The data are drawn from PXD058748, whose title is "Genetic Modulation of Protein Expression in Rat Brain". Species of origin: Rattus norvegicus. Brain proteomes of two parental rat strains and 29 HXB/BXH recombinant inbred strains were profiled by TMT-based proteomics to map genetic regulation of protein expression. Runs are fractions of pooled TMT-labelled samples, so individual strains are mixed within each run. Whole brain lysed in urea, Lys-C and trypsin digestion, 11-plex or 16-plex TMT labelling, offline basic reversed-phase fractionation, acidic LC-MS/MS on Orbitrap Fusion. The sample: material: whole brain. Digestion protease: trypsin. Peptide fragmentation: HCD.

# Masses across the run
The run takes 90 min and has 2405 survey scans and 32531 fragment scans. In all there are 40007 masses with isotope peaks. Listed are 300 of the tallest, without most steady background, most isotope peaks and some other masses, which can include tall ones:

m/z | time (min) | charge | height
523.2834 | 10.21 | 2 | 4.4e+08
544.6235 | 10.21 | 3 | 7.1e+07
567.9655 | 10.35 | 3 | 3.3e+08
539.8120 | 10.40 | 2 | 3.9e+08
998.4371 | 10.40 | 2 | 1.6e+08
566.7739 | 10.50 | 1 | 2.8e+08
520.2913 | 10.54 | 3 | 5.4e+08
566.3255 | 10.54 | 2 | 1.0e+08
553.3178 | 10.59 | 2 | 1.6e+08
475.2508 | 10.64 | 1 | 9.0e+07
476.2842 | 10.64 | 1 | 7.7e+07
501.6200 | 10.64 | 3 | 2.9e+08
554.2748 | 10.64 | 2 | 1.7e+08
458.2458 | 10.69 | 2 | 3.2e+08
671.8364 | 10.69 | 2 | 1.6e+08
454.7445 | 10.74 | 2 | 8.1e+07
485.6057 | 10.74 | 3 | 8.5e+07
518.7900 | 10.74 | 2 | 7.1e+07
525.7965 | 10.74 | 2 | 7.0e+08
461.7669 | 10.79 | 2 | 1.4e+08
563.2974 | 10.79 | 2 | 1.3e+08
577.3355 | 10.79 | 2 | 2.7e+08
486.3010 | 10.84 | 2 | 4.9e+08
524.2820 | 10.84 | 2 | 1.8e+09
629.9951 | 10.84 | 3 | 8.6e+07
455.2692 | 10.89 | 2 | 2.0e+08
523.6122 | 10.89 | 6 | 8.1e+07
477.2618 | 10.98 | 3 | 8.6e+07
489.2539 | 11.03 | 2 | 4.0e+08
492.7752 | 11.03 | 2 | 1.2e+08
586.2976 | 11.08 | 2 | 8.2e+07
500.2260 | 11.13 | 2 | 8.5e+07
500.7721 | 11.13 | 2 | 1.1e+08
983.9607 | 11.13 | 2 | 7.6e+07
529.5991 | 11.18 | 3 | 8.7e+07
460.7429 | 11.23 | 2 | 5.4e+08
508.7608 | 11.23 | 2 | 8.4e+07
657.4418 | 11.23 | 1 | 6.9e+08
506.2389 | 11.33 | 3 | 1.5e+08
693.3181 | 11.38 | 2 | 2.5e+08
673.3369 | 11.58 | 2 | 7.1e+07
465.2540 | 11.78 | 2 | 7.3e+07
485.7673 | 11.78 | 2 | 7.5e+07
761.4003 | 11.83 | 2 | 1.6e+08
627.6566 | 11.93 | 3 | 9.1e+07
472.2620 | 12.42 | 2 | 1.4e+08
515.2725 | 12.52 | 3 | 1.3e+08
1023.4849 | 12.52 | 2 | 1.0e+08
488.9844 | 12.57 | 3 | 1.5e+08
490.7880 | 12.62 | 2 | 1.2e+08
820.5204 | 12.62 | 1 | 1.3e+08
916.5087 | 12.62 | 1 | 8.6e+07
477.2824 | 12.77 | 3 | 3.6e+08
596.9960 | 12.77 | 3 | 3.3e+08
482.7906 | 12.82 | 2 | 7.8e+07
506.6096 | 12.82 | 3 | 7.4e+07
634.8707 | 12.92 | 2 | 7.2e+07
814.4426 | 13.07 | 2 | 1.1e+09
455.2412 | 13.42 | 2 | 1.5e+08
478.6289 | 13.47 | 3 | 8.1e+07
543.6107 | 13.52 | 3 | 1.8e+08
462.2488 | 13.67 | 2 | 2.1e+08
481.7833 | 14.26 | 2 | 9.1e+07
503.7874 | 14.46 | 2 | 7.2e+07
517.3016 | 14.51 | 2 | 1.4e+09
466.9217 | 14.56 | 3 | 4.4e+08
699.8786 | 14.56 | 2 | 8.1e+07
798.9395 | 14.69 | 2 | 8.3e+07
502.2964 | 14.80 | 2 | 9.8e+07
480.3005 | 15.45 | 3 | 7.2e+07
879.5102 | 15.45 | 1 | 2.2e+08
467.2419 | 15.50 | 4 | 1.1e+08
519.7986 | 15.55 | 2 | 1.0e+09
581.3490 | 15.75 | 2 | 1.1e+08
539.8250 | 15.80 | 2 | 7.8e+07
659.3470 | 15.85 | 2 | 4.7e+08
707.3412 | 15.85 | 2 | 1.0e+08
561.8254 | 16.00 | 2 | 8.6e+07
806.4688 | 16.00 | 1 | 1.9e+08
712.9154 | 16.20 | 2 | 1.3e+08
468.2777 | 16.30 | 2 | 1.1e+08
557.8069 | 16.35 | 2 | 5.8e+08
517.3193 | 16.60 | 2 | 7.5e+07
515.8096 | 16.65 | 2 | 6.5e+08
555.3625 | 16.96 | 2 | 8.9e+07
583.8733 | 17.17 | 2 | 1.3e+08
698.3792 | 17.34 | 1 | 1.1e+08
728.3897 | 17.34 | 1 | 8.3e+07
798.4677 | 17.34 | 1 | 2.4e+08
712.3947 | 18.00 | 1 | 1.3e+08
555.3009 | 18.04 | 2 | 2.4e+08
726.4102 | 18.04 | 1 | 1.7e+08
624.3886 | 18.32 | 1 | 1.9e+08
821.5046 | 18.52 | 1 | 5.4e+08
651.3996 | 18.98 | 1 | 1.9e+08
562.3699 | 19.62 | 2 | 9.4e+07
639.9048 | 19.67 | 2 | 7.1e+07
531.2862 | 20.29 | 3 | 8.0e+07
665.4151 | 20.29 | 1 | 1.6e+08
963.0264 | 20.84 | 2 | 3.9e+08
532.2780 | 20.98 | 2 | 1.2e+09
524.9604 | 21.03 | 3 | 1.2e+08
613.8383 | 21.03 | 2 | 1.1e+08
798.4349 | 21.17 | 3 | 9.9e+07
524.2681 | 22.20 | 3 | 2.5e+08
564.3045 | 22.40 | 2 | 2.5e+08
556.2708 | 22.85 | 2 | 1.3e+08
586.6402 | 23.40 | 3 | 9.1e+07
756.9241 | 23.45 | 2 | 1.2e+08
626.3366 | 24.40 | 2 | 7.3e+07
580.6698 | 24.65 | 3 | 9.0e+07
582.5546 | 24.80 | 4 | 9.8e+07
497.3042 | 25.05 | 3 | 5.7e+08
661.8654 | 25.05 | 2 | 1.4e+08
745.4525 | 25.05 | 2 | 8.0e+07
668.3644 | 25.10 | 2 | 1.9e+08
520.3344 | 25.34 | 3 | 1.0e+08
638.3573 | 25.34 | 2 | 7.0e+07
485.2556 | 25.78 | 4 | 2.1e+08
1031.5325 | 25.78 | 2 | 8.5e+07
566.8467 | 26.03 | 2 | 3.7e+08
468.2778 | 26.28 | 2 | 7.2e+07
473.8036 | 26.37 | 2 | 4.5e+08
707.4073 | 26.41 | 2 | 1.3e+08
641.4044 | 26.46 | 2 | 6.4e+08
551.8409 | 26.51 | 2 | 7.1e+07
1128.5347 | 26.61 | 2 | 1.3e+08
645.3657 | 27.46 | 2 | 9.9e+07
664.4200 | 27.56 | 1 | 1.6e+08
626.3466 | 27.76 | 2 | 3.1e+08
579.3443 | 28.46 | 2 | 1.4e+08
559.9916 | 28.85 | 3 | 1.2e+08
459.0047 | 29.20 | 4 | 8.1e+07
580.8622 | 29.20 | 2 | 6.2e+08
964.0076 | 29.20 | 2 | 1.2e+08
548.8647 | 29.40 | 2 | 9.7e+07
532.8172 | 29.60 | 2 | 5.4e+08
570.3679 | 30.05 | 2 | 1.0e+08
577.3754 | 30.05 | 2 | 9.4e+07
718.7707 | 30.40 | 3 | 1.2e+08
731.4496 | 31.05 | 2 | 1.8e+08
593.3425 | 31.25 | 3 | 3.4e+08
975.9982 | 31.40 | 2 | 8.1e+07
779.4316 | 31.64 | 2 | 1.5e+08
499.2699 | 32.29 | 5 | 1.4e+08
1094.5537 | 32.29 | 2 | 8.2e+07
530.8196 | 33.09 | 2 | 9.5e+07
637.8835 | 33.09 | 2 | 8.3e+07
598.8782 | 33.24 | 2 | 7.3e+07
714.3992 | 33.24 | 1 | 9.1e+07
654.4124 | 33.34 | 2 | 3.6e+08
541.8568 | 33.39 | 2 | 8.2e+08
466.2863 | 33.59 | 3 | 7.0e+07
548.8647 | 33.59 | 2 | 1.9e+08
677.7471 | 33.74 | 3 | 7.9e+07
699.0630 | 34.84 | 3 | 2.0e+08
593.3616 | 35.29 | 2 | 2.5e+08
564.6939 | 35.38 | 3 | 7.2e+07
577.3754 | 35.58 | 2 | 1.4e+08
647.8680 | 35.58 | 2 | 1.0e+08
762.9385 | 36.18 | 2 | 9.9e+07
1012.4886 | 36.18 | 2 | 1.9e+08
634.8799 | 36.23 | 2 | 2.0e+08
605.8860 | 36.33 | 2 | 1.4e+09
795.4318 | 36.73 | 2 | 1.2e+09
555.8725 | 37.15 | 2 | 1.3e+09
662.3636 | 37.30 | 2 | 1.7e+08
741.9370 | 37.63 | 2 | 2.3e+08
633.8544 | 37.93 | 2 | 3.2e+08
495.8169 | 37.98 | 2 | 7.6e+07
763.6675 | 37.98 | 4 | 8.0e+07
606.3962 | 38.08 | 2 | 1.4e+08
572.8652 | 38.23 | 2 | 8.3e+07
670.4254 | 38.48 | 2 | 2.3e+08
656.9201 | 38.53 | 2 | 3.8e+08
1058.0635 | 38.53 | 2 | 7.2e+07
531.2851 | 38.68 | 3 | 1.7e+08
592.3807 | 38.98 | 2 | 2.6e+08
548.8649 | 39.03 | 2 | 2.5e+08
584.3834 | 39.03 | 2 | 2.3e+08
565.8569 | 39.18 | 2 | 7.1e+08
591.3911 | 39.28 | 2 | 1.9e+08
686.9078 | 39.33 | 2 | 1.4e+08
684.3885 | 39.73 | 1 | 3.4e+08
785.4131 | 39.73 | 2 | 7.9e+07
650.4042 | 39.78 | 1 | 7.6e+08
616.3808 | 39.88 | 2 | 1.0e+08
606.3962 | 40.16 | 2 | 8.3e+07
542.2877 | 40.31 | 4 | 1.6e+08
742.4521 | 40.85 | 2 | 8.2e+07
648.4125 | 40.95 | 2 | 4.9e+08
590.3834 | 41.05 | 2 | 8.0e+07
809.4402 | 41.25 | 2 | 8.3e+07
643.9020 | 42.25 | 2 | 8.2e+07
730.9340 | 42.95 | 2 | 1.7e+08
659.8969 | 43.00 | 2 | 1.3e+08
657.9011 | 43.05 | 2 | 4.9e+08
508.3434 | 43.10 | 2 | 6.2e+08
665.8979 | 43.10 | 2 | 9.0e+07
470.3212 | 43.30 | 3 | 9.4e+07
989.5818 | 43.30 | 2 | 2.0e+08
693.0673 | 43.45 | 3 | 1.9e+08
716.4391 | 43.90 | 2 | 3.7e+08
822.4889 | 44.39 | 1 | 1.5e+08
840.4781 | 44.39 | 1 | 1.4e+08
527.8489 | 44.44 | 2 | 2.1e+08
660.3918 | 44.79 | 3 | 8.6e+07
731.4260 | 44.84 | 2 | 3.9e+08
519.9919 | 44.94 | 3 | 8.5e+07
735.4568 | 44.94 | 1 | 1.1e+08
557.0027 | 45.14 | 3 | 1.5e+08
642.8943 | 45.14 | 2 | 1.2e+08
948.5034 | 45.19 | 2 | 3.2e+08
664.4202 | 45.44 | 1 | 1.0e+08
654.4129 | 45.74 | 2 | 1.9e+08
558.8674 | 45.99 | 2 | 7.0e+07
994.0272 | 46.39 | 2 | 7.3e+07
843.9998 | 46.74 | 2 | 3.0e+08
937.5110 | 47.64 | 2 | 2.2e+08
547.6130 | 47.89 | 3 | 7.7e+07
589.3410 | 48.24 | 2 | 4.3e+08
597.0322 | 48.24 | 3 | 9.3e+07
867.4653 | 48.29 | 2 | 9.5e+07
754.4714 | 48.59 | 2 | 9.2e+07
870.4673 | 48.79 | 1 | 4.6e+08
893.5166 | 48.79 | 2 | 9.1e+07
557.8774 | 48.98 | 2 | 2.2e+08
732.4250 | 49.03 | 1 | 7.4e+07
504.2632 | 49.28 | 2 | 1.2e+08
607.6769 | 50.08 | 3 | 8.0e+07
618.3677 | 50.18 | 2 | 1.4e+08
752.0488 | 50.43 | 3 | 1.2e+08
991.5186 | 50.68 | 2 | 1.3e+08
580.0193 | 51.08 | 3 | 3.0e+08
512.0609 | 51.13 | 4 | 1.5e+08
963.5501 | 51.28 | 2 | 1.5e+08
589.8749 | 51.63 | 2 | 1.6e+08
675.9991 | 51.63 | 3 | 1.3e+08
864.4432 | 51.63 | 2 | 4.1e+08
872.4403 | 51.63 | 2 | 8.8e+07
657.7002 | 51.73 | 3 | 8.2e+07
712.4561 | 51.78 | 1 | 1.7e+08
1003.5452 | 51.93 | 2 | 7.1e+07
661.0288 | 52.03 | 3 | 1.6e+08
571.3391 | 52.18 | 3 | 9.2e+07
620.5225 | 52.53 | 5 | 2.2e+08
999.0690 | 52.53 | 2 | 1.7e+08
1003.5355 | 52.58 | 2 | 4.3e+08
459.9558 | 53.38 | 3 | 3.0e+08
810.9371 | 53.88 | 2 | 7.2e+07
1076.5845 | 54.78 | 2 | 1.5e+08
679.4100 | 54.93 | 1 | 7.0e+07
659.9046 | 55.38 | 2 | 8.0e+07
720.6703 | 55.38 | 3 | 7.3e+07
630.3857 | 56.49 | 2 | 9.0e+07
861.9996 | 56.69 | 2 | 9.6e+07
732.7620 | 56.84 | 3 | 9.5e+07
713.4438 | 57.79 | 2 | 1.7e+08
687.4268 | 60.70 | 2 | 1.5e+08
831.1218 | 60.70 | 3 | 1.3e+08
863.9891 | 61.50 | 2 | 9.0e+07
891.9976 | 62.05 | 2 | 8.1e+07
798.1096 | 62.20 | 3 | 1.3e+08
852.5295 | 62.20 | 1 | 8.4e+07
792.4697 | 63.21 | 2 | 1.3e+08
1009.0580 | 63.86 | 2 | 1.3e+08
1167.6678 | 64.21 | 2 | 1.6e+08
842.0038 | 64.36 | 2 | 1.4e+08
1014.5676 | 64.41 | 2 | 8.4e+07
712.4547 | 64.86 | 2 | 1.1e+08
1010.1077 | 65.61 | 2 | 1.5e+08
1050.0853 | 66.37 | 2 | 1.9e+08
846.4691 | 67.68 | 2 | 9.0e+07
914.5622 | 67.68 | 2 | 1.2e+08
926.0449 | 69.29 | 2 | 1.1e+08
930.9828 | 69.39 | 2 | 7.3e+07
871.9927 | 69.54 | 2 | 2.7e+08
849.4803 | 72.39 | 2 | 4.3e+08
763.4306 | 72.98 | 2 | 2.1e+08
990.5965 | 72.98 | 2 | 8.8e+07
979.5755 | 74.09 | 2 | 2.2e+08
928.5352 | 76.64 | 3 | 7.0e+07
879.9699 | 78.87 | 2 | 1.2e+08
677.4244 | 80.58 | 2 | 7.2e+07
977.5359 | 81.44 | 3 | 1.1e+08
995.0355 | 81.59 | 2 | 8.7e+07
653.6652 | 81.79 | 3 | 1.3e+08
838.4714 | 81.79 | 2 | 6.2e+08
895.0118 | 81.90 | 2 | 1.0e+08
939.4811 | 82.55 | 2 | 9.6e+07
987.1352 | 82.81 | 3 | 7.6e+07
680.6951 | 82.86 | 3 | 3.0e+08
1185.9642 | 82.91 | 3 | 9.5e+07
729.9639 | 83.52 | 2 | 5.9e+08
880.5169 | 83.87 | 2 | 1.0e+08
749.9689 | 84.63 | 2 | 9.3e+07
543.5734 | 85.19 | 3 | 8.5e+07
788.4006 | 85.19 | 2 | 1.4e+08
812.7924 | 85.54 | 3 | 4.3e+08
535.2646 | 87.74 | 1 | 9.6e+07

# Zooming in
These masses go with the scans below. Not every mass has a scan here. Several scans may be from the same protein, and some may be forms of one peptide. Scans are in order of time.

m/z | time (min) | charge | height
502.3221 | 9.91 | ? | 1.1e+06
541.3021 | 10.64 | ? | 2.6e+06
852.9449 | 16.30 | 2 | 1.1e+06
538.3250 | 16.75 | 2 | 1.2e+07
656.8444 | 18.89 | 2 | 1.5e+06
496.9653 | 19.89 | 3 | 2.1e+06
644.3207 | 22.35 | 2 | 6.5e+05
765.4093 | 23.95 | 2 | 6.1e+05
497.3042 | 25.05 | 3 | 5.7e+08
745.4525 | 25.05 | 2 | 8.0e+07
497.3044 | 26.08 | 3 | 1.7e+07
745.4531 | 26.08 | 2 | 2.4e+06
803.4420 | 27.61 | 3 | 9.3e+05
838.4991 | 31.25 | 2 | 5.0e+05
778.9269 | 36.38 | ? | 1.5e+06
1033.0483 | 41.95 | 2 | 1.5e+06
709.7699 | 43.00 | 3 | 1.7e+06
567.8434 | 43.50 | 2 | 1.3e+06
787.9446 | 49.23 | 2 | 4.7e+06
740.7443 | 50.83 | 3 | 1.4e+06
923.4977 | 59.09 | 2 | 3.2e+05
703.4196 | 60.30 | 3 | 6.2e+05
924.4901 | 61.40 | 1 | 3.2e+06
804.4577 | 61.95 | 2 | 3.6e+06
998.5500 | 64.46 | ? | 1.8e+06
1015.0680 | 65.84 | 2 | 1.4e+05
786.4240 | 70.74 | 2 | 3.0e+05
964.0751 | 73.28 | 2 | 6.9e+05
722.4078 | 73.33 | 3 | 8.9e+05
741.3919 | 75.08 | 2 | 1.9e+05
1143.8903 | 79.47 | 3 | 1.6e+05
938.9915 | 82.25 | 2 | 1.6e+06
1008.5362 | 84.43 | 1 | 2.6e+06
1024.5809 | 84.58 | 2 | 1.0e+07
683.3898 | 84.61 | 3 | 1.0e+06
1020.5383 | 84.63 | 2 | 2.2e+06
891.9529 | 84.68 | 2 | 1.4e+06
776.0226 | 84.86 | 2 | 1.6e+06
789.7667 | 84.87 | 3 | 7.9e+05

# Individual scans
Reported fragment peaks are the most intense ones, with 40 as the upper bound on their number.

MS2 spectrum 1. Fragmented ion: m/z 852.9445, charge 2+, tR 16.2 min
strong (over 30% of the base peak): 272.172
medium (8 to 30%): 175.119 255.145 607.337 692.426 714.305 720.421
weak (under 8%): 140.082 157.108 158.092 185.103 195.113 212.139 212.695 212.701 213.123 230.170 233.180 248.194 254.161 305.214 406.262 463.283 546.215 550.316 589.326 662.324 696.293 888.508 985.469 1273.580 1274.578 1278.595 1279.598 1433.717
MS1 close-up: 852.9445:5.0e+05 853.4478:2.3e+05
Candidates, best first:
- [TMTpro]-TGSGIPATGGGTGDPR (0.99)
Protein: A-kinase anchoring protein 17A (Akap17a, F1MAF2)
Annotation:
mz,ion
175.119,y1
272.172,y2
985.469,y11
406.262,b1
463.283,b2
550.316,b3
607.337,b4
720.421,b5
888.508,b7
1433.717,b14
157.108,y1-H2O
158.092,y1-NH3
254.161,y2-H2O
255.145,y2-NH3
589.326,b4-H2O
692.426,a5
305.214,cleaved tag

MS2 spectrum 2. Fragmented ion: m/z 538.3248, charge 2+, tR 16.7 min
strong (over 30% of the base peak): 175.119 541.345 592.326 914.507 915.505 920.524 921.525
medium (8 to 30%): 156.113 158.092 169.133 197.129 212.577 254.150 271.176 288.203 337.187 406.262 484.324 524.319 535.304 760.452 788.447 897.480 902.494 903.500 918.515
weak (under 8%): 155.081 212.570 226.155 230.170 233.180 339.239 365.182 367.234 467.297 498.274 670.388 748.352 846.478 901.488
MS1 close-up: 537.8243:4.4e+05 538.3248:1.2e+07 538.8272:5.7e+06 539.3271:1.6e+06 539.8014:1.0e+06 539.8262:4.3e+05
Candidates, best first:
- [TMTpro]-TEGPVIR (0.70)
Protein: XK-related protein 7 (Xkr7, Q5GH56), if the peptide is right
Annotation:
mz,ion
175.119,y1
288.203,y2
484.324,y4
541.345,y5
271.176,y5++
670.388,y6
406.262,b1
535.304,b2
592.326,b3
788.447,b5
158.092,y1-NH3
467.297,y4-NH3
524.319,y5-NH3
760.452,a5
155.081,internal-GP
169.133,internal-PV-CO
197.129,internal-PV
254.150,internal-GPV
367.234,internal-GPVI

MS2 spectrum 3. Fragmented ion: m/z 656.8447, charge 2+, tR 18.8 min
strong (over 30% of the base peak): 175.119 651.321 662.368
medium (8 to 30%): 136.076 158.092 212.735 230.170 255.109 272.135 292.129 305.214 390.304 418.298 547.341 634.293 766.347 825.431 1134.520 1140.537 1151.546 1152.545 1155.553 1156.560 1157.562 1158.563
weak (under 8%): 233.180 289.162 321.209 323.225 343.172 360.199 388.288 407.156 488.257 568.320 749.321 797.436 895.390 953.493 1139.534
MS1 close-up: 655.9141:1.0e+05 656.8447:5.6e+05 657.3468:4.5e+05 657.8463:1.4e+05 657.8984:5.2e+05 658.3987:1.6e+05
Candidates, best first:
- [TMTpro]-LEDYQANR (0.99)
Protein: Nuclear pore complex protein Nup98-Nup96 (Nup98, P49793)
Annotation:
mz,ion
175.119,y1
289.162,y2
360.199,y3
488.257,y4
651.321,y5
766.347,y6
895.390,y7
418.298,b1
547.341,b2
662.368,b3
825.431,b4
953.493,b5
158.092,y1-NH3
272.135,y2-NH3
343.172,y3-NH3
634.293,y5-NH3
749.321,y6-NH3
390.304,a1
797.436,a4
292.129,internal-YQ
407.156,internal-DYQ
136.076,immonium Y
305.214,cleaved tag

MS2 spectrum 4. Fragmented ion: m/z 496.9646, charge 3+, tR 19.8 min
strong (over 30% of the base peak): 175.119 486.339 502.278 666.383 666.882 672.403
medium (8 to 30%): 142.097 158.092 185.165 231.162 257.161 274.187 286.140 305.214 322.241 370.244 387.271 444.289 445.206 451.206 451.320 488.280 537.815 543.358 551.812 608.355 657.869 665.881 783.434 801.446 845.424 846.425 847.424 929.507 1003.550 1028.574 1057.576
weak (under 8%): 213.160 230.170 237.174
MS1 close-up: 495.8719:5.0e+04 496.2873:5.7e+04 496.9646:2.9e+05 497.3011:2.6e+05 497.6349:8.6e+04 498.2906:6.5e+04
Candidates, best first:
- [TMTpro]-RVQEGEVLVR (0.99)
Protein: Hyccin PI4KA lipid kinase complex subunit 2 (Hycc2, A0ABK0LQQ4)
Annotation:
mz,ion
175.119,y1
274.187,y2
387.271,y3
486.339,y4
672.403,y6
801.446,y7
929.507,y8
1028.574,y9
231.162,b1++
1003.550,b6
502.278,b6++
551.812,b7++
608.355,b8++
158.092,y1-NH3
257.161,y2-NH3
370.244,y3-NH3
783.434,y7-H2O
543.358,b2-NH3
185.165,internal-VL-CO
213.160,internal-VL
286.140,internal-GEV
305.214,cleaved tag

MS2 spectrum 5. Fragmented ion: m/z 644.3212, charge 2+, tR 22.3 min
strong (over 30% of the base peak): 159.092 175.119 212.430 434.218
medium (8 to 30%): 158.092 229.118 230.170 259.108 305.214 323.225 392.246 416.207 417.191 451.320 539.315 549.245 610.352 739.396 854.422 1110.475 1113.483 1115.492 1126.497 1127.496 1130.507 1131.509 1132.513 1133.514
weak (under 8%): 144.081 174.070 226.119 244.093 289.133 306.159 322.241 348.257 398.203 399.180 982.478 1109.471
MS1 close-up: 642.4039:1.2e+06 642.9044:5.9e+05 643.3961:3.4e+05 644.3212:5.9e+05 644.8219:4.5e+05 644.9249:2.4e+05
Candidates, best first:
- [TMTpro]-SFAEDQMR (0.99)
Protein: Spectrin repeat containing nuclear envelope protein 1 (Syne1, A0ABK0LEP2)
Annotation:
mz,ion
175.119,y1
306.159,y2
434.218,y3
549.245,y4
392.246,b1
539.315,b2
610.352,b3
739.396,b4
854.422,b5
982.478,b6
158.092,y1-NH3
289.133,y2-NH3
416.207,y3-H2O
417.191,y3-NH3
244.093,internal-DQ
305.214,cleaved tag

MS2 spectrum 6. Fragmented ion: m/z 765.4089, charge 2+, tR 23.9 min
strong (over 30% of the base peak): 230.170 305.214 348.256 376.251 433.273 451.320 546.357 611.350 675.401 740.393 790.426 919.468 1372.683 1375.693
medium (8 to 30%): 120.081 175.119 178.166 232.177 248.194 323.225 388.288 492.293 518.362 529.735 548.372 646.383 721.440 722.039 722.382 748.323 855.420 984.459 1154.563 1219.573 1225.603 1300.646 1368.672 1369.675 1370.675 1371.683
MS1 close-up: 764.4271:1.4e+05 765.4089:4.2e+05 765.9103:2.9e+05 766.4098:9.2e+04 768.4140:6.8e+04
Candidates, best first:
- [TMTpro]-AGLEDEC[Carbamidomethyl]K[TMTpro] (0.99)
Protein: MIA SH3 domain ER export factor 3 (Mia3, A0ABK0LMS4)
Annotation:
mz,ion
451.320,y1
611.350,y2
740.393,y3
855.420,y4
984.459,y5
1154.563,y7
376.251,b1
433.273,b2
546.357,b3
675.401,b4
790.426,b5
919.468,b6
722.382,y3-H2O
348.256,a1
518.362,a3
305.214,cleaved tag

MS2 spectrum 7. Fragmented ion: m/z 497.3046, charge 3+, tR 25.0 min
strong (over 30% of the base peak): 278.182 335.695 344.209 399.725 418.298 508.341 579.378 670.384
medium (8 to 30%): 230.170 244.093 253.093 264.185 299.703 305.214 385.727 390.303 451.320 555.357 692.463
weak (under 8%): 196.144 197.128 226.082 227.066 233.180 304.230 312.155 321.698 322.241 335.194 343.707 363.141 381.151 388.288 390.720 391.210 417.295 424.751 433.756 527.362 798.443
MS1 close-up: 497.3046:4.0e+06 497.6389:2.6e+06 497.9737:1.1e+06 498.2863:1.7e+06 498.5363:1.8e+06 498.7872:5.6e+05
Candidates, best first:
- [TMTpro]-LHDQLAGK[TMTpro] (0.99)
Protein: Phosphatidylethanolamine-binding protein 1 (Pebp1, P31044)
Annotation:
mz,ion
451.320,y1
508.341,y2
579.378,y3
692.463,y4
418.298,b1
555.357,b2
278.182,b2++
670.384,b3
335.695,b3++
798.443,b4
399.725,b4++
390.720,b4-H2O++
391.210,b4-NH3++
390.303,a1
527.362,a2
244.093,internal-DQ
253.093,internal-HD
381.151,internal-HDQ
305.214,cleaved tag

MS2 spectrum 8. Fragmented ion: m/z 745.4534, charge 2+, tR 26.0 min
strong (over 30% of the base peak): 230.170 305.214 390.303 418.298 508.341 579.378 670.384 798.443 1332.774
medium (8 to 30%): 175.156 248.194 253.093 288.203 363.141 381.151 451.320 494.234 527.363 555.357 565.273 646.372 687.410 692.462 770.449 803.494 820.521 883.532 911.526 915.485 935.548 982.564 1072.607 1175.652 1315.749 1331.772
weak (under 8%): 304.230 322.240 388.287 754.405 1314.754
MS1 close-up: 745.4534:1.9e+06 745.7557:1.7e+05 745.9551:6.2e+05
The same neutral mass as scan 7, at another charge. Shared peaks include scan 7's b1, b2, b3, b4, y1, y2, y3 and y4.
Candidates, best first:
- [TMTpro]-LHDQLAGK[TMTpro] (0.99)
Protein: Phosphatidylethanolamine-binding protein 1 (Pebp1, P31044)
Annotation:
mz,ion
451.320,y1
508.341,y2
579.378,y3
692.462,y4
820.521,y5
935.548,y6
1072.607,y7
418.298,b1
555.357,b2
670.384,b3
798.443,b4
911.526,b5
982.564,b6
803.494,y5-NH3
390.303,a1
527.363,a2
770.449,a4
883.532,a5
253.093,internal-HD
381.151,internal-HDQ
494.234,internal-HDQL
305.214,cleaved tag

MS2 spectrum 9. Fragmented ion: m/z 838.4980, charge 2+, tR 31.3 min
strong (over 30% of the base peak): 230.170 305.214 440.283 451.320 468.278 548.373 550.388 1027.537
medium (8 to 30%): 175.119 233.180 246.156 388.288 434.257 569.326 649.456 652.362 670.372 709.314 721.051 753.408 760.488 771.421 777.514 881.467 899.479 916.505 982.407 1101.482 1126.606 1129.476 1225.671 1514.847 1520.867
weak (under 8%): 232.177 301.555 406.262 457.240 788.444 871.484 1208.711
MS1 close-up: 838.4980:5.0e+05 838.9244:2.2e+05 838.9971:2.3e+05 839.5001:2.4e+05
Candidates, best first:
- [TMTpro]-YTTTQQVVK[TMTpro] (0.99)
Protein: E3 ubiquitin-protein ligase UBR4 (Ubr4, Q2TL32)
Annotation:
mz,ion
451.320,y1
550.388,y2
649.456,y3
777.514,y4
1208.711,y8
468.278,b1
569.326,b2
670.372,b3
771.421,b4
899.479,b5
1027.537,b6
1126.606,b7
1225.671,b8
760.488,y4-NH3
652.362,b3-H2O
753.408,b4-H2O
881.467,b5-H2O
440.283,a1
871.484,a5
457.240,internal-TQQV
305.214,cleaved tag

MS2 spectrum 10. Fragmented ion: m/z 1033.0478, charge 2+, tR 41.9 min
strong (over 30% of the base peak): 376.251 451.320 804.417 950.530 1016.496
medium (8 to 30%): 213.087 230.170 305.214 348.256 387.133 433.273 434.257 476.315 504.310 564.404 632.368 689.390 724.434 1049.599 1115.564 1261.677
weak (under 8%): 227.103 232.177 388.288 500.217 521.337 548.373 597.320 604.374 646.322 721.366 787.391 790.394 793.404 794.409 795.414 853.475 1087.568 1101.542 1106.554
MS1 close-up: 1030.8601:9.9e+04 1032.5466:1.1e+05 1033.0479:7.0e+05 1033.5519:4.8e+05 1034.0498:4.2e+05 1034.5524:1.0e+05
Candidates, best first:
- [TMTpro]-AGAQGDPDVPEC[Carbamidomethyl]LK[TMTpro] (0.99)
Protein: E3 ubiquitin-protein ligase UBR4 (Ubr4, Q2TL32)
Annotation:
mz,ion
451.320,y1
564.404,y2
724.434,y3
853.475,y4
950.530,y5
1049.599,y6
1261.677,y8
376.251,b1
433.273,b2
504.310,b3
632.368,b4
689.390,b5
804.417,b6
1016.496,b8
1115.564,b9
787.391,b6-NH3
348.256,a1
476.315,a3
604.374,a4
1087.568,a9
213.087,internal-DP
227.103,internal-PE
387.133,internal-PEC[Carbamidomethyl]
500.217,internal-PEC[Carbamidomethyl]L
305.214,cleaved tag

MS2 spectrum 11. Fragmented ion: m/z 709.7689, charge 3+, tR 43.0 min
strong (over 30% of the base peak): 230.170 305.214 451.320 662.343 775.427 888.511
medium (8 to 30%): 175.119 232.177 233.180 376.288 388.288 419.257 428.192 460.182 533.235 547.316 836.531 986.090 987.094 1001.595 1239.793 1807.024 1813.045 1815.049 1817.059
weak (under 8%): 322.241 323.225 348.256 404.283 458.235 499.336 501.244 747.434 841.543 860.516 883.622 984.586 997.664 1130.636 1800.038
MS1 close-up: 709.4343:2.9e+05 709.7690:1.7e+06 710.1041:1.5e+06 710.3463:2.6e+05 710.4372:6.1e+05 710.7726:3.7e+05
Candidates, best first:
- [TMTpro]-NQDLILENK[TMTpro]K[TMTpro] (0.99)
Protein: MIA SH3 domain ER export factor 3 (Mia3, A0ABK0LMS4)
Annotation:
mz,ion
451.320,y1
883.622,y2
997.664,y3
499.336,y3++
1239.793,y5
419.257,b1
547.316,b2
662.343,b3
775.427,b4
888.511,b5
1001.595,b6
1130.636,b7
747.434,a4
860.516,a5
305.214,cleaved tag

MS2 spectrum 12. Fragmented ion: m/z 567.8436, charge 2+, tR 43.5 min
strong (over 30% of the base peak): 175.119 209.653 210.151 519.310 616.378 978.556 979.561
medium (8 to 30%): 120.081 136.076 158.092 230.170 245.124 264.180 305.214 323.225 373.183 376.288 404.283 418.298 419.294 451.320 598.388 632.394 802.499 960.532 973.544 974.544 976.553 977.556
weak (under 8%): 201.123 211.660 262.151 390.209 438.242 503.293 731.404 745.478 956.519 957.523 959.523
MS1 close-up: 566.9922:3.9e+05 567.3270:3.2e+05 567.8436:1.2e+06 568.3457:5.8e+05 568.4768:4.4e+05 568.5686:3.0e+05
Candidates, best first:
- [TMTpro]-VDLLGASR (0.99)
Protein: Islet cell autoantigen 1-like protein (Ica1l, Q6RUG5) (or a close relative)
Annotation:
mz,ion
175.119,y1
262.151,y2
390.209,y4
503.293,y5
616.378,y6
731.404,y7
404.283,b1
519.310,b2
632.394,b3
745.478,b4
802.499,b5
158.092,y1-NH3
245.124,y2-NH3
373.183,y4-NH3
376.288,a1
305.214,cleaved tag

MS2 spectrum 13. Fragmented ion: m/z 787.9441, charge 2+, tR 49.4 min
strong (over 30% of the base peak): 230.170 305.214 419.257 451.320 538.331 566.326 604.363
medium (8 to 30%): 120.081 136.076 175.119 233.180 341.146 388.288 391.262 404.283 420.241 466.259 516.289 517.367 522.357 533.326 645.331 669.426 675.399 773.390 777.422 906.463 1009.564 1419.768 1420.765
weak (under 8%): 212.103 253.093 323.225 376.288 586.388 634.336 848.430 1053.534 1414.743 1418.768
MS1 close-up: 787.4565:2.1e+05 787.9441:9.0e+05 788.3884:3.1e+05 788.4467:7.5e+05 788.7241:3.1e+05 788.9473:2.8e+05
Candidates, best first:
- [TMTpro]-NFPNEFAK[TMTpro] (0.99)
Protein: Density-regulated protein (Denr, B0BNB2)
Annotation:
mz,ion
451.320,y1
522.357,y2
669.426,y3
1009.564,y6
419.257,b1
566.326,b2
777.422,b4
906.463,b5
1053.534,b6
391.262,a1
538.331,a2
212.103,internal-PN
341.146,internal-PNE
120.081,immonium F
305.214,cleaved tag

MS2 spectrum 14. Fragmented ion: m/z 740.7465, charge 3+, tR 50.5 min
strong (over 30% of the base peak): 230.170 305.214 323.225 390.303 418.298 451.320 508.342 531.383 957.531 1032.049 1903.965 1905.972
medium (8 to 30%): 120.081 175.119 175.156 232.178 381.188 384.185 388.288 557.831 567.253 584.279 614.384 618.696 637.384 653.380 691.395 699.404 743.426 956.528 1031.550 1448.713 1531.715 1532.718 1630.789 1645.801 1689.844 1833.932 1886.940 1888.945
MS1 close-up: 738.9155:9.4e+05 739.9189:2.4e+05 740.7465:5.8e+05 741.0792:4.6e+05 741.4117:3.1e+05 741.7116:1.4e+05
Candidates, best first:
- [TMTpro]-IIPGSRADFSEEYK[TMTpro] (0.99)
Protein: 2',3'-cyclic-nucleotide 3'-phosphodiesterase (Cnp, P13233)
Annotation:
mz,ion
451.320,y1
614.384,y2
743.426,y3
1689.844,y12
418.298,b1
531.383,b2
557.831,b8++
390.303,a1
584.279,internal-PGSRAD
120.081,immonium F
305.214,cleaved tag

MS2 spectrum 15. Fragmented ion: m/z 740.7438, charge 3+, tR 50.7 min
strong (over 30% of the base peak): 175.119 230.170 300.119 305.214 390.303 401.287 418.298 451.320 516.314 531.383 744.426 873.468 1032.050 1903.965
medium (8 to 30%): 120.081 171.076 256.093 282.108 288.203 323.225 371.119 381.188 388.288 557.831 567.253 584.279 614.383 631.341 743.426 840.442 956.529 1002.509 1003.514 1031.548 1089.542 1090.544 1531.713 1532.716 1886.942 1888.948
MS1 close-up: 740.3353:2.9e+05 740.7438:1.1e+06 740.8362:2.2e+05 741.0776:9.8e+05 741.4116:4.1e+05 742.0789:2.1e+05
Same precursor as scan 14 and at about the same time. The peaks in common include scan 14's b1, b2, b8++, y1, y2 and y3.
Candidates, best first:
- [TMTpro]-IIPGSRADFSEEYK[TMTpro] (0.90)
Protein: 2',3'-cyclic-nucleotide 3'-phosphodiesterase (Cnp, P13233)
Annotation:
mz,ion
451.320,y1
614.383,y2
743.426,y3
418.298,b1
531.383,b2
557.831,b8++
1089.542,y6-NH3
390.303,a1
584.279,internal-PGSRAD
120.081,immonium F
305.214,cleaved tag
1090.544,y6-NH3 M+1

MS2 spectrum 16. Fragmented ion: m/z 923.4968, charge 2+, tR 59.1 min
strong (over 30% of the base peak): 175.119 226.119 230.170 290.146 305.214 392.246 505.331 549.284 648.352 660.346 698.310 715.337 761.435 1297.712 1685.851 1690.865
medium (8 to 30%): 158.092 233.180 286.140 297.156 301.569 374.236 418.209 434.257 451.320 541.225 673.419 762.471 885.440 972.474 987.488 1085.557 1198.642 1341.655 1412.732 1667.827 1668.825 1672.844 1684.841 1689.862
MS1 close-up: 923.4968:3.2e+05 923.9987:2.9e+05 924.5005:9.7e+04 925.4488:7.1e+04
Candidates, best first:
- [TMTpro]-EDVILSGLPQAEDR (0.99)
Protein: Spectrin repeat containing nuclear envelope protein 1 (Syne1, A0ABK0LEP2)
Annotation:
mz,ion
175.119,y1
290.146,y2
715.337,y6
885.440,y8
972.474,y9
1085.557,y10
1198.642,y11
1297.712,y12
1412.732,y13
434.257,b1
549.284,b2
648.352,b3
761.435,b4
158.092,y1-NH3
698.310,y6-NH3
226.119,internal-PQ
297.156,internal-PQA
541.225,internal-PQAED
305.214,cleaved tag

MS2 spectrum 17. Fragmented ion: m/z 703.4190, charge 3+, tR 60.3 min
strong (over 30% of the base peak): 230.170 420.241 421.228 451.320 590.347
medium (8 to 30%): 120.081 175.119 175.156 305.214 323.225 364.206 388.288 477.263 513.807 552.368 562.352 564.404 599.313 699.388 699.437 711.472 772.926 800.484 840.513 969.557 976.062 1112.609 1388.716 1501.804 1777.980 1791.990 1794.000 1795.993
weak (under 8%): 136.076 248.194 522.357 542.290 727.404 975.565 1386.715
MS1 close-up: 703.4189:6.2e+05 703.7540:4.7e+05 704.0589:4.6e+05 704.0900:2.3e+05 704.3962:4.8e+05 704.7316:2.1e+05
Candidates, best first:
- [TMTpro]-DSSK[TMTpro]LEEFIK[TMTpro] (0.99)
Protein: Vacuolar protein sorting-associated protein 11 homolog (Vps11, D3ZTB4)
Annotation:
mz,ion
451.320,y1
564.404,y2
711.472,y3
840.513,y4
969.557,y5
420.241,b1
513.807,b4++
699.388,b7++
772.926,b8++
120.081,immonium F
305.214,cleaved tag

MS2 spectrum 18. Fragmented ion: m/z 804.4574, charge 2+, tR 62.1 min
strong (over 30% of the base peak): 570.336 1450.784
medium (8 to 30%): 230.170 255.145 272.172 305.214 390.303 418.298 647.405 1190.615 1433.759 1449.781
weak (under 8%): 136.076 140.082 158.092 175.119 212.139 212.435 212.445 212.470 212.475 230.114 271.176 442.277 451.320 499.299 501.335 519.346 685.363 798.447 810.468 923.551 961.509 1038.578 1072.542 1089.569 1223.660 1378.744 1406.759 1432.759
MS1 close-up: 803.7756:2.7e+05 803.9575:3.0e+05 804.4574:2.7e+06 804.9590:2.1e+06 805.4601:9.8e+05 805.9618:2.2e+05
Candidates, best first:
- [TMTpro]-ITQYLDAGGIPR (0.99)
Protein: Calcium/calmodulin-dependent protein kinase type II subunit alpha (Camk2a, P11275)
Annotation:
mz,ion
175.119,y1
272.172,y2
442.277,y4
499.299,y5
570.336,y6
685.363,y7
798.447,y8
961.509,y9
1089.569,y10
1190.615,y11
418.298,b1
519.346,b2
647.405,b3
810.468,b4
923.551,b5
1038.578,b6
1223.660,b9
158.092,y1-NH3
255.145,y2-NH3
1072.542,y10-NH3
501.335,b2-H2O
390.303,a1
230.114,internal-TQ
136.076,immonium Y
305.214,cleaved tag

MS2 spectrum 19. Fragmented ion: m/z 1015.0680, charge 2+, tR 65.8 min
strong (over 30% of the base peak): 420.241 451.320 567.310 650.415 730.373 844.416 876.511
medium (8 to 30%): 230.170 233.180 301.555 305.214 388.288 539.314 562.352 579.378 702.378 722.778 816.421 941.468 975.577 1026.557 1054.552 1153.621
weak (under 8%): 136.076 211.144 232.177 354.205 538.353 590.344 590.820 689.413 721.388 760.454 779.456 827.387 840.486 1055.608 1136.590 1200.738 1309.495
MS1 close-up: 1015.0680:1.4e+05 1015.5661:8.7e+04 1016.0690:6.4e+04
Candidates, best first:
- [TMTpro]-DFYNPLVPEAQK[TMTpro] (0.99)
Protein: Claudin-3 (Cldn3, Q63400)
Annotation:
mz,ion
451.320,y1
579.378,y2
650.415,y3
779.456,y4
876.511,y5
975.577,y6
420.241,b1
567.310,b2
730.373,b3
844.416,b4
941.468,b5
1054.552,b6
1153.621,b7
562.352,y2-NH3
827.387,b4-NH3
1136.590,b7-NH3
539.314,a2
702.378,a3
816.421,a4
1026.557,a6
211.144,internal-PL
136.076,immonium Y
305.214,cleaved tag

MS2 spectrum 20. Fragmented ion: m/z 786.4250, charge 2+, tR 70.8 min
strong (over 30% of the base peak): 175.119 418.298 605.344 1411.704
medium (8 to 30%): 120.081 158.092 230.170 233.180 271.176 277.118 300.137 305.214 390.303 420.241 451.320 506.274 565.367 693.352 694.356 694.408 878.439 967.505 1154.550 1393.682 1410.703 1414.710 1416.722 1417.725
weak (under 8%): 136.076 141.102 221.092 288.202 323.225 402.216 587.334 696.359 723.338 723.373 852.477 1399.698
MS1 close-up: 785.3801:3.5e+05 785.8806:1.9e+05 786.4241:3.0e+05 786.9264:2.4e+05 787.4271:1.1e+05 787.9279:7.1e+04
Candidates, best first:
- [TMTpro]-LFESADVSMLR (0.99)
Protein: XK-related protein 7 (Xkr7, Q5GH56)
Annotation:
mz,ion
175.119,y1
288.202,y2
506.274,y4
605.344,y5
878.439,y8
1154.550,y10
418.298,b1
565.367,b2
694.408,b3
852.477,b5
967.505,b6
158.092,y1-NH3
271.176,y2-NH3
402.216,y3-NH3
587.334,y5-H2O
390.303,a1
277.118,internal-FE
120.081,immonium F
305.214,cleaved tag

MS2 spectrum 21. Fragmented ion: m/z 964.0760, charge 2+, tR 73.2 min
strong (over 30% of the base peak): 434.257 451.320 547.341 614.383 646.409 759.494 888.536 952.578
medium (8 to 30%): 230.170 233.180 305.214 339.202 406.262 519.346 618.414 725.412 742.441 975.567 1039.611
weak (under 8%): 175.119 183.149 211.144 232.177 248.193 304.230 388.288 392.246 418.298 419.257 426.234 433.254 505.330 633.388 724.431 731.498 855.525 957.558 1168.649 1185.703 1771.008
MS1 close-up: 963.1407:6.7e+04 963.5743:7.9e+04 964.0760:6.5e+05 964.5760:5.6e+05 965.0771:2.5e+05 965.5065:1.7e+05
Candidates, best first:
- [TMTpro]-ELVIESPLQYK[TMTpro] (0.99)
Protein: Dedicator of cytokinesis 9 (Dock9, A0A8I6AKR0)
Annotation:
mz,ion
451.320,y1
614.383,y2
742.441,y3
855.525,y4
952.578,y5
1039.611,y6
1168.649,y7
434.257,b1
547.341,b2
646.409,b3
759.494,b4
888.536,b5
975.567,b6
1185.703,b8
724.431,y3-H2O
725.412,y3-NH3
957.558,b6-H2O
406.262,a1
519.346,a2
618.414,a3
731.498,a4
183.149,internal-PL-CO
211.144,internal-PL
339.202,internal-PLQ
426.234,internal-SPLQ
305.214,cleaved tag

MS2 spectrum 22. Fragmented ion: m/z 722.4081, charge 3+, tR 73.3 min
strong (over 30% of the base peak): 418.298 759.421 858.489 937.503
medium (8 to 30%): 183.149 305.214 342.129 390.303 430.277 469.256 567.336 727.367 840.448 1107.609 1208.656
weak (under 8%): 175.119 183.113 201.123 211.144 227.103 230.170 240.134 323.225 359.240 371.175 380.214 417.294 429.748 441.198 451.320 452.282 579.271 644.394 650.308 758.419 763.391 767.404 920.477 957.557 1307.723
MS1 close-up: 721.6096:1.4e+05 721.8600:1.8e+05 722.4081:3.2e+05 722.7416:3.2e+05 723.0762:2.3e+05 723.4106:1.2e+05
Candidates, best first:
- [TMTpro]-IPEDVVTGLPLC[Carbamidomethyl]HAALR (0.99)
Protein: Spectrin repeat containing nuclear envelope protein 1 (Syne1, A0ABK0LEP2)
Annotation:
mz,ion
175.119,y1
359.240,y3
430.277,y4
567.336,y5
727.367,y6
840.448,y7
937.503,y8
469.256,y8++
1107.609,y10
1208.656,y11
1307.723,y12
418.298,b1
644.394,b3
759.421,b4
858.489,b5
957.557,b6
920.477,y8-NH3
390.303,a1
183.113,internal-VT-H2O
183.149,internal-LP-CO
201.123,internal-VT
211.144,internal-LP
227.103,internal-PE
342.129,internal-PED
371.175,internal-PLC[Carbamidomethyl]
441.198,internal-PEDV
579.271,internal-PLC[Carbamidomethyl]HA
650.308,internal-PLC[Carbamidomethyl]HAA
305.214,cleaved tag

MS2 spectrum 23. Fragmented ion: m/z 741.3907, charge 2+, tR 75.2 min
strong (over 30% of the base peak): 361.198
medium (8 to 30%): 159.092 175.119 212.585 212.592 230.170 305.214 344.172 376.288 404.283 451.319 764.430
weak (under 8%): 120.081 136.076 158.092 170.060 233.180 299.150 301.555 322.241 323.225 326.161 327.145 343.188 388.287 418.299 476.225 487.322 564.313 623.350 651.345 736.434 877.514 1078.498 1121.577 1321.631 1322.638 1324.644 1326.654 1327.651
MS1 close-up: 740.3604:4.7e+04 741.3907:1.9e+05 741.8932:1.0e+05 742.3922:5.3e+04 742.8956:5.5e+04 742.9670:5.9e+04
Candidates, best first:
- [TMTpro]-VC[Carbamidomethyl]SLLEDWR (0.99)
Protein: Spectrin repeat containing nuclear envelope protein 1 (Syne1, A0ABK0LEP2)
Annotation:
mz,ion
175.119,y1
361.198,y2
476.225,y3
1078.498,y8
404.283,b1
564.313,b2
651.345,b3
764.430,b4
877.514,b5
1121.577,b7
158.092,y1-NH3
343.188,y2-H2O
344.172,y2-NH3
376.288,a1
623.350,a3
736.434,a4
159.092,immonium W
305.214,cleaved tag

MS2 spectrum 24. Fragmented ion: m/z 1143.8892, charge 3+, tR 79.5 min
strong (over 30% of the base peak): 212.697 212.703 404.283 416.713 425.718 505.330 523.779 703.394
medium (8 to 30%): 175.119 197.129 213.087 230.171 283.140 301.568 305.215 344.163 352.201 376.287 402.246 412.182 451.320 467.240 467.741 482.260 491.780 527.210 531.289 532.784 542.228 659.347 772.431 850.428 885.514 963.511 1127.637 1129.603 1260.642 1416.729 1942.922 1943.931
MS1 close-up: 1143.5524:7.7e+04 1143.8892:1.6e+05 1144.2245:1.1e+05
Candidates, best first:
- [TMTpro]-VMSEM[Oxidation]LTEM[Oxidation]VPGQEDSSDLELLQELNR (0.55)
- [TMTpro]-VM[Oxidation]SEM[Oxidation]LTEMVPGQEDSSDLELLQELNR (0.25)
- [TMTpro]-VM[Oxidation]SEMLTEM[Oxidation]VPGQEDSSDLELLQELNR (0.10)
Too few site-determining ions to place the modification firmly.
Protein: Target of myb1 like 2 membrane trafficking protein (Tom1l2, A0A8I5ZP70)
Annotation under the best match:
mz,ion
175.119,y1
402.246,y3
531.289,y4
659.347,y5
772.431,y6
885.514,y7
1127.637,y9
1416.729,y12
1942.922,y17
404.283,b1
376.287,a1
283.140,internal-PGQ
344.163,internal-M[Oxidation]VP
412.182,internal-PGQE
527.210,internal-PGQED
305.215,cleaved tag
1943.931,y17 M+1

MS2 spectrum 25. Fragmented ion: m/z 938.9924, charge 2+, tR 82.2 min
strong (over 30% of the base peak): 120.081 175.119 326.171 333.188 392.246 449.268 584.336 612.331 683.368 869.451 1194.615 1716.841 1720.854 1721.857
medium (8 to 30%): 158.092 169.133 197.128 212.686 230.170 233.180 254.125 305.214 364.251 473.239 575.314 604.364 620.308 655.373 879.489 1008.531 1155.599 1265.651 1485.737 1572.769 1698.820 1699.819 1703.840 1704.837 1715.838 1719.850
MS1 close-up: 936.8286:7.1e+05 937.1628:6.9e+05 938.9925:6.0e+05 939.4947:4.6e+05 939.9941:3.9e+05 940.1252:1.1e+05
Candidates, best first:
- [TMTpro]-SGYAPVEFFLEGTR (0.99)
Protein: Dihydroxyacetone phosphate acyltransferase (Gnpat, Q9ES71)
Annotation:
mz,ion
175.119,y1
333.188,y3
575.314,y5
869.451,y7
1194.615,y10
1265.651,y11
1485.737,y13
392.246,b1
449.268,b2
612.331,b3
683.368,b4
879.489,b6
1008.531,b7
1155.599,b8
158.092,y1-NH3
364.251,a1
584.336,a3
655.373,a4
169.133,internal-PV-CO
197.128,internal-PV
326.171,internal-PVE
473.239,internal-PVEF
620.308,internal-PVEFF
120.081,immonium F
305.214,cleaved tag

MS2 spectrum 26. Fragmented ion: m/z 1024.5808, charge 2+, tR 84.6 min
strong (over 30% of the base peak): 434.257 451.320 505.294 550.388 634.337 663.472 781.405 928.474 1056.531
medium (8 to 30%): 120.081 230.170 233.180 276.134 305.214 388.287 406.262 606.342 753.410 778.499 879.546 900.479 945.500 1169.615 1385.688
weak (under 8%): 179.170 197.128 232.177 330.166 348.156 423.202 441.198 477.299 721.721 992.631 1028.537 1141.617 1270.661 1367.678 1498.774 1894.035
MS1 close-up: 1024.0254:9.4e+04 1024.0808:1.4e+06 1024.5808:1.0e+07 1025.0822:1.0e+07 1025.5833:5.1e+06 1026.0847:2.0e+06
Candidates, best first:
- [TMTpro]-EAEFFQLTDLVK[TMTpro] (0.99)
Protein: Potassium channel tetramerization domain containing 8 (Kctd8, A0ABK0LAW4)
Annotation:
mz,ion
451.320,y1
550.388,y2
663.472,y3
778.499,y4
879.546,y5
992.631,y6
434.257,b1
505.294,b2
634.337,b3
781.405,b4
928.474,b5
1056.531,b6
1169.615,b7
1270.661,b8
1385.688,b9
1498.774,b10
1367.678,b9-H2O
406.262,a1
477.299,a2
606.342,a3
753.410,a4
900.479,a5
1028.537,a6
1141.617,a7
276.134,internal-FQ
330.166,internal-LTD
348.156,internal-AEF
423.202,internal-FFQ
120.081,immonium F
305.214,cleaved tag

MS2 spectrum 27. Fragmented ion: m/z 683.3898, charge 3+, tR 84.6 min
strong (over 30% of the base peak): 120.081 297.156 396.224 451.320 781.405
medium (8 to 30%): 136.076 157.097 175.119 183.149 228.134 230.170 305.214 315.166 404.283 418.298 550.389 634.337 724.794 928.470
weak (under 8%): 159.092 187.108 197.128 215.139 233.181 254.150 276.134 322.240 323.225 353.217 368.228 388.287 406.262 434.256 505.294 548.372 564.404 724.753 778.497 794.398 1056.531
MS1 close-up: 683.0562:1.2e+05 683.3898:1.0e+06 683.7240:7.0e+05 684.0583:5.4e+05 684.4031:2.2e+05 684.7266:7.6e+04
The same neutral mass as scan 26, at another charge and at about the same time. The peaks in common include scan 26's b2, b3, b4, b5, b6, y1, y2 and y4.
Candidates, best first:
- [TMTpro]-EAEFFQLTDLVK[TMTpro] (0.99)
Protein: Potassium channel tetramerization domain containing 8 (Kctd8, A0ABK0LAW4)
Annotation:
mz,ion
451.320,y1
550.389,y2
778.497,y4
434.256,b1
505.294,b2
634.337,b3
781.405,b4
928.470,b5
1056.531,b6
406.262,a1
120.081,immonium F
305.214,cleaved tag

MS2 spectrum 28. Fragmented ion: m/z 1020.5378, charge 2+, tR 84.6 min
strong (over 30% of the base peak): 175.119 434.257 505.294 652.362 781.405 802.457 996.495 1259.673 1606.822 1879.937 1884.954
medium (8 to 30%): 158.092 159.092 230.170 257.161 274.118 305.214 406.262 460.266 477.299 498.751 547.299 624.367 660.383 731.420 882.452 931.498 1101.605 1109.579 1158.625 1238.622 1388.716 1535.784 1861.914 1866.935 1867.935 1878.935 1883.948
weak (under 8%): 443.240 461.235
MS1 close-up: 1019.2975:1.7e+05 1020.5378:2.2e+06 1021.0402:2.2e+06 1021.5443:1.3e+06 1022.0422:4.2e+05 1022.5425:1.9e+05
Candidates, best first:
- [TMTpro]-EAFETGGLEAALSWVR (0.99)
Protein: Immunity-related GTPase Q (Irgq, A0ABK0M2S5)
Annotation:
mz,ion
175.119,y1
460.266,y3
547.299,y4
660.383,y5
731.420,y6
802.457,y7
931.498,y8
1101.605,y10
1158.625,y11
1259.673,y12
1388.716,y13
1535.784,y14
1606.822,y15
434.257,b1
505.294,b2
652.362,b3
781.405,b4
882.452,b5
996.495,b7
1109.579,b8
1238.622,b9
158.092,y1-NH3
257.161,y2-NH3
443.240,y3-NH3
406.262,a1
477.299,a2
624.367,a3
274.118,internal-SW
159.092,immonium W
305.214,cleaved tag

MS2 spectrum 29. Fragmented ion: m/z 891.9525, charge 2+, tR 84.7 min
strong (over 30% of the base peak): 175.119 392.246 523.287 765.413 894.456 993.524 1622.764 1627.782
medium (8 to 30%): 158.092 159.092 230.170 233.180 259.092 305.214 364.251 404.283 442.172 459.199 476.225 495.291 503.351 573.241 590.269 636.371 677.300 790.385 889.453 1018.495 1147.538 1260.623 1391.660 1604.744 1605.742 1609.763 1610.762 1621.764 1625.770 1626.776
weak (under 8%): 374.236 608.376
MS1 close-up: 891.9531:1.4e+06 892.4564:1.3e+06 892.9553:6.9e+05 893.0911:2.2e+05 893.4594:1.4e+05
Candidates, best first:
- [TMTpro]-SMLEEVISNWDR (0.99)
Protein: Spectrin repeat containing nuclear envelope protein 1 (Syne1, A0ABK0LEP2)
Annotation:
mz,ion
175.119,y1
476.225,y3
590.269,y4
677.300,y5
790.385,y6
889.453,y7
1018.495,y8
1147.538,y9
1260.623,y10
1391.660,y11
392.246,b1
523.287,b2
636.371,b3
765.413,b4
894.456,b5
993.524,b6
158.092,y1-NH3
459.199,y3-NH3
573.241,y4-NH3
364.251,a1
495.291,a2
608.376,a3
259.092,internal-EE
159.092,immonium W
305.214,cleaved tag

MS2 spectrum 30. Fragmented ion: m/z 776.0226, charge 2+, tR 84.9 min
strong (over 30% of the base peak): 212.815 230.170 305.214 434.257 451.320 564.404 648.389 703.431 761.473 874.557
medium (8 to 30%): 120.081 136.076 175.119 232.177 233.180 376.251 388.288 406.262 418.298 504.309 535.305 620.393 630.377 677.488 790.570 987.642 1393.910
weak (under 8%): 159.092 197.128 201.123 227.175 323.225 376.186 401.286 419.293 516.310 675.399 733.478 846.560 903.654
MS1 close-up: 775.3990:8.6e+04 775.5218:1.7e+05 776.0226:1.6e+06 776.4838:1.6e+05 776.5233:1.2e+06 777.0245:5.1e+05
Candidates, best first:
- [TMTpro]-ETLLLLLK[TMTpro] (0.50)
- [TMTpro]-ETLILLLK[TMTpro] (0.50)
The sequence fits with Ile and with Leu.
Protein: von Willebrand factor A domain-containing protein 5A (Vwa5a, Q75WE7)
Annotation under the best match:
mz,ion
451.320,y1
564.404,y2
677.488,y3
790.570,y4
903.654,y5
434.257,b1
535.305,b2
648.389,b3
761.473,b4
874.557,b5
987.642,b6
630.377,b3-H2O
406.262,a1
620.393,a3
733.478,a4
846.560,a5
227.175,internal-LL
305.214,cleaved tag

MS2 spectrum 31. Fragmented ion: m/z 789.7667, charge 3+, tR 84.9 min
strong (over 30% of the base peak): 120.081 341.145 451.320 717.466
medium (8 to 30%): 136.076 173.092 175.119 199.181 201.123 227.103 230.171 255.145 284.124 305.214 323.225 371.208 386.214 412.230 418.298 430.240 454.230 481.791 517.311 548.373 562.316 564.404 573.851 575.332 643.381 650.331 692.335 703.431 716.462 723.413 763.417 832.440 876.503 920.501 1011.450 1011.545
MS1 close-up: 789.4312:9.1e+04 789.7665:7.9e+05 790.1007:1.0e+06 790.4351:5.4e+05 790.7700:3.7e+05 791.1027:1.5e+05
Candidates, best first:
- [TMTpro]-ETDLLLDDSLVSLFGNRR (0.60)
Protein: Peroxiredoxin-5, mitochondrial (Prdx5, Q9R063), if the peptide is right
Annotation:
mz,ion
175.119,y1
650.331,b3
763.417,b4
876.503,b5
832.440,y7-NH3
120.081,immonium F
305.214,cleaved tag

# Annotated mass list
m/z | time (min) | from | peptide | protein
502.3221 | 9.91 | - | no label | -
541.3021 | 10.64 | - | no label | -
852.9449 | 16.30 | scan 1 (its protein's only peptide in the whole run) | [TMTpro]-TGSGIPATGGGTGDPR | Akap17a (rests on one peptide)
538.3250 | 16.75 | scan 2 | [TMTpro]-TEGPVIR (uncertain) | Xkr7, if the peptide is right
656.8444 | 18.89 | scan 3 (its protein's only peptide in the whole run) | [TMTpro]-LEDYQANR | Nup98 (rests on one peptide)
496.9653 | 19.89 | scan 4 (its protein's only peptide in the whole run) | [TMTpro]-RVQEGEVLVR | Hycc2 (rests on one peptide)
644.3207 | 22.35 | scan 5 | [TMTpro]-SFAEDQMR | Syne1
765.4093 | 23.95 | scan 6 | [TMTpro]-AGLEDEC[Carbamidomethyl]K[TMTpro] | Mia3
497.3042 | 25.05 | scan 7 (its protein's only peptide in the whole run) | [TMTpro]-LHDQLAGK[TMTpro] | Pebp1 (rests on one peptide)
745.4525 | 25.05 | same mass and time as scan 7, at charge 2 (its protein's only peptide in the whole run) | [TMTpro]-LHDQLAGK[TMTpro] | Pebp1 (rests on one peptide)
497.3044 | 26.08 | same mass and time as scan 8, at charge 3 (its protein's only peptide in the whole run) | [TMTpro]-LHDQLAGK[TMTpro] | Pebp1 (rests on one peptide)
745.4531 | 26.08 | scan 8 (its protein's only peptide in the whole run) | [TMTpro]-LHDQLAGK[TMTpro] | Pebp1 (rests on one peptide)
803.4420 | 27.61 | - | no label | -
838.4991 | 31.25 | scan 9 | [TMTpro]-YTTTQQVVK[TMTpro] | Ubr4
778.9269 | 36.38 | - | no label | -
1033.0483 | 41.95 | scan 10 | [TMTpro]-AGAQGDPDVPEC[Carbamidomethyl]LK[TMTpro] | Ubr4
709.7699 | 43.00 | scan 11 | [TMTpro]-NQDLILENK[TMTpro]K[TMTpro] | Mia3
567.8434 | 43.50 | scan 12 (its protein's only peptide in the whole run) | [TMTpro]-VDLLGASR | Ica1l (or a close relative) (rests on one peptide)
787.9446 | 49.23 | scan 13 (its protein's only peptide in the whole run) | [TMTpro]-NFPNEFAK[TMTpro] | Denr (rests on one peptide)
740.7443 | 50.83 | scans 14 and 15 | [TMTpro]-IIPGSRADFSEEYK[TMTpro] | Cnp
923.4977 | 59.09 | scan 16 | [TMTpro]-EDVILSGLPQAEDR | Syne1
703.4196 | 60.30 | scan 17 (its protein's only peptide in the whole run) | [TMTpro]-DSSK[TMTpro]LEEFIK[TMTpro] | Vps11 (rests on one peptide)
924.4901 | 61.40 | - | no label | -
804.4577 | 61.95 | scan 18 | [TMTpro]-ITQYLDAGGIPR | Camk2a
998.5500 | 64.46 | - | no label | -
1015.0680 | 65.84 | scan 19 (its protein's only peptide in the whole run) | [TMTpro]-DFYNPLVPEAQK[TMTpro] | Cldn3 (rests on one peptide)
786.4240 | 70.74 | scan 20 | [TMTpro]-LFESADVSMLR | Xkr7
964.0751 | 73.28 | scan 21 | [TMTpro]-ELVIESPLQYK[TMTpro] | Dock9
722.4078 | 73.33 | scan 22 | [TMTpro]-IPEDVVTGLPLC[Carbamidomethyl]HAALR | Syne1
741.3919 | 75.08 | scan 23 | [TMTpro]-VC[Carbamidomethyl]SLLEDWR | Syne1
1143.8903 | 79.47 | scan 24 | [TMTpro]-VMSEM[Oxidation]LTEM[Oxidation]VPGQEDSSDLELLQELNR (site uncertain) | Tom1l2
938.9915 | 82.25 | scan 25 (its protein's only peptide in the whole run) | [TMTpro]-SGYAPVEFFLEGTR | Gnpat (rests on one peptide)
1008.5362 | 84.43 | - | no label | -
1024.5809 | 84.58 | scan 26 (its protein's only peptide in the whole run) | [TMTpro]-EAEFFQLTDLVK[TMTpro] | Kctd8 (rests on one peptide)
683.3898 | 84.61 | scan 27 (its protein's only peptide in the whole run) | [TMTpro]-EAEFFQLTDLVK[TMTpro] | Kctd8 (rests on one peptide)
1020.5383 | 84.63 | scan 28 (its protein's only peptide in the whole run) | [TMTpro]-EAFETGGLEAALSWVR | Irgq (rests on one peptide)
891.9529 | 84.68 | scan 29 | [TMTpro]-SMLEEVISNWDR | Syne1
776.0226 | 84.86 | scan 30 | [TMTpro]-ETLLLLLK[TMTpro] (I or L uncertain) | Vwa5a
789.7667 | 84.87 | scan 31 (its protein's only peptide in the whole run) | [TMTpro]-ETDLLLDDSLVSLFGNRR (uncertain) | Prdx5, if the peptide is right (rests on one peptide)

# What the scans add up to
- Scans 5, 16, 22, 23 and 29: 5 peptides of Spectrin repeat containing nuclear envelope protein 1 (Syne1, A0ABK0LEP2). These scans cover residues 596-607, 3545-3558, 5686-5702, 6292-6299 and 8557-8565 of its 8820 residues.
- Scans 6 and 11: 2 peptides of MIA SH3 domain ER export factor 3 (Mia3, A0ABK0LMS4). These scans cover residues 1366-1375 and 1573-1580 of its 1968 residues.
- Scans 9 and 10: 2 peptides of E3 ubiquitin-protein ligase UBR4 (Ubr4, Q2TL32). These scans cover residues 768-781 and 3567-3575 of its 5194 residues.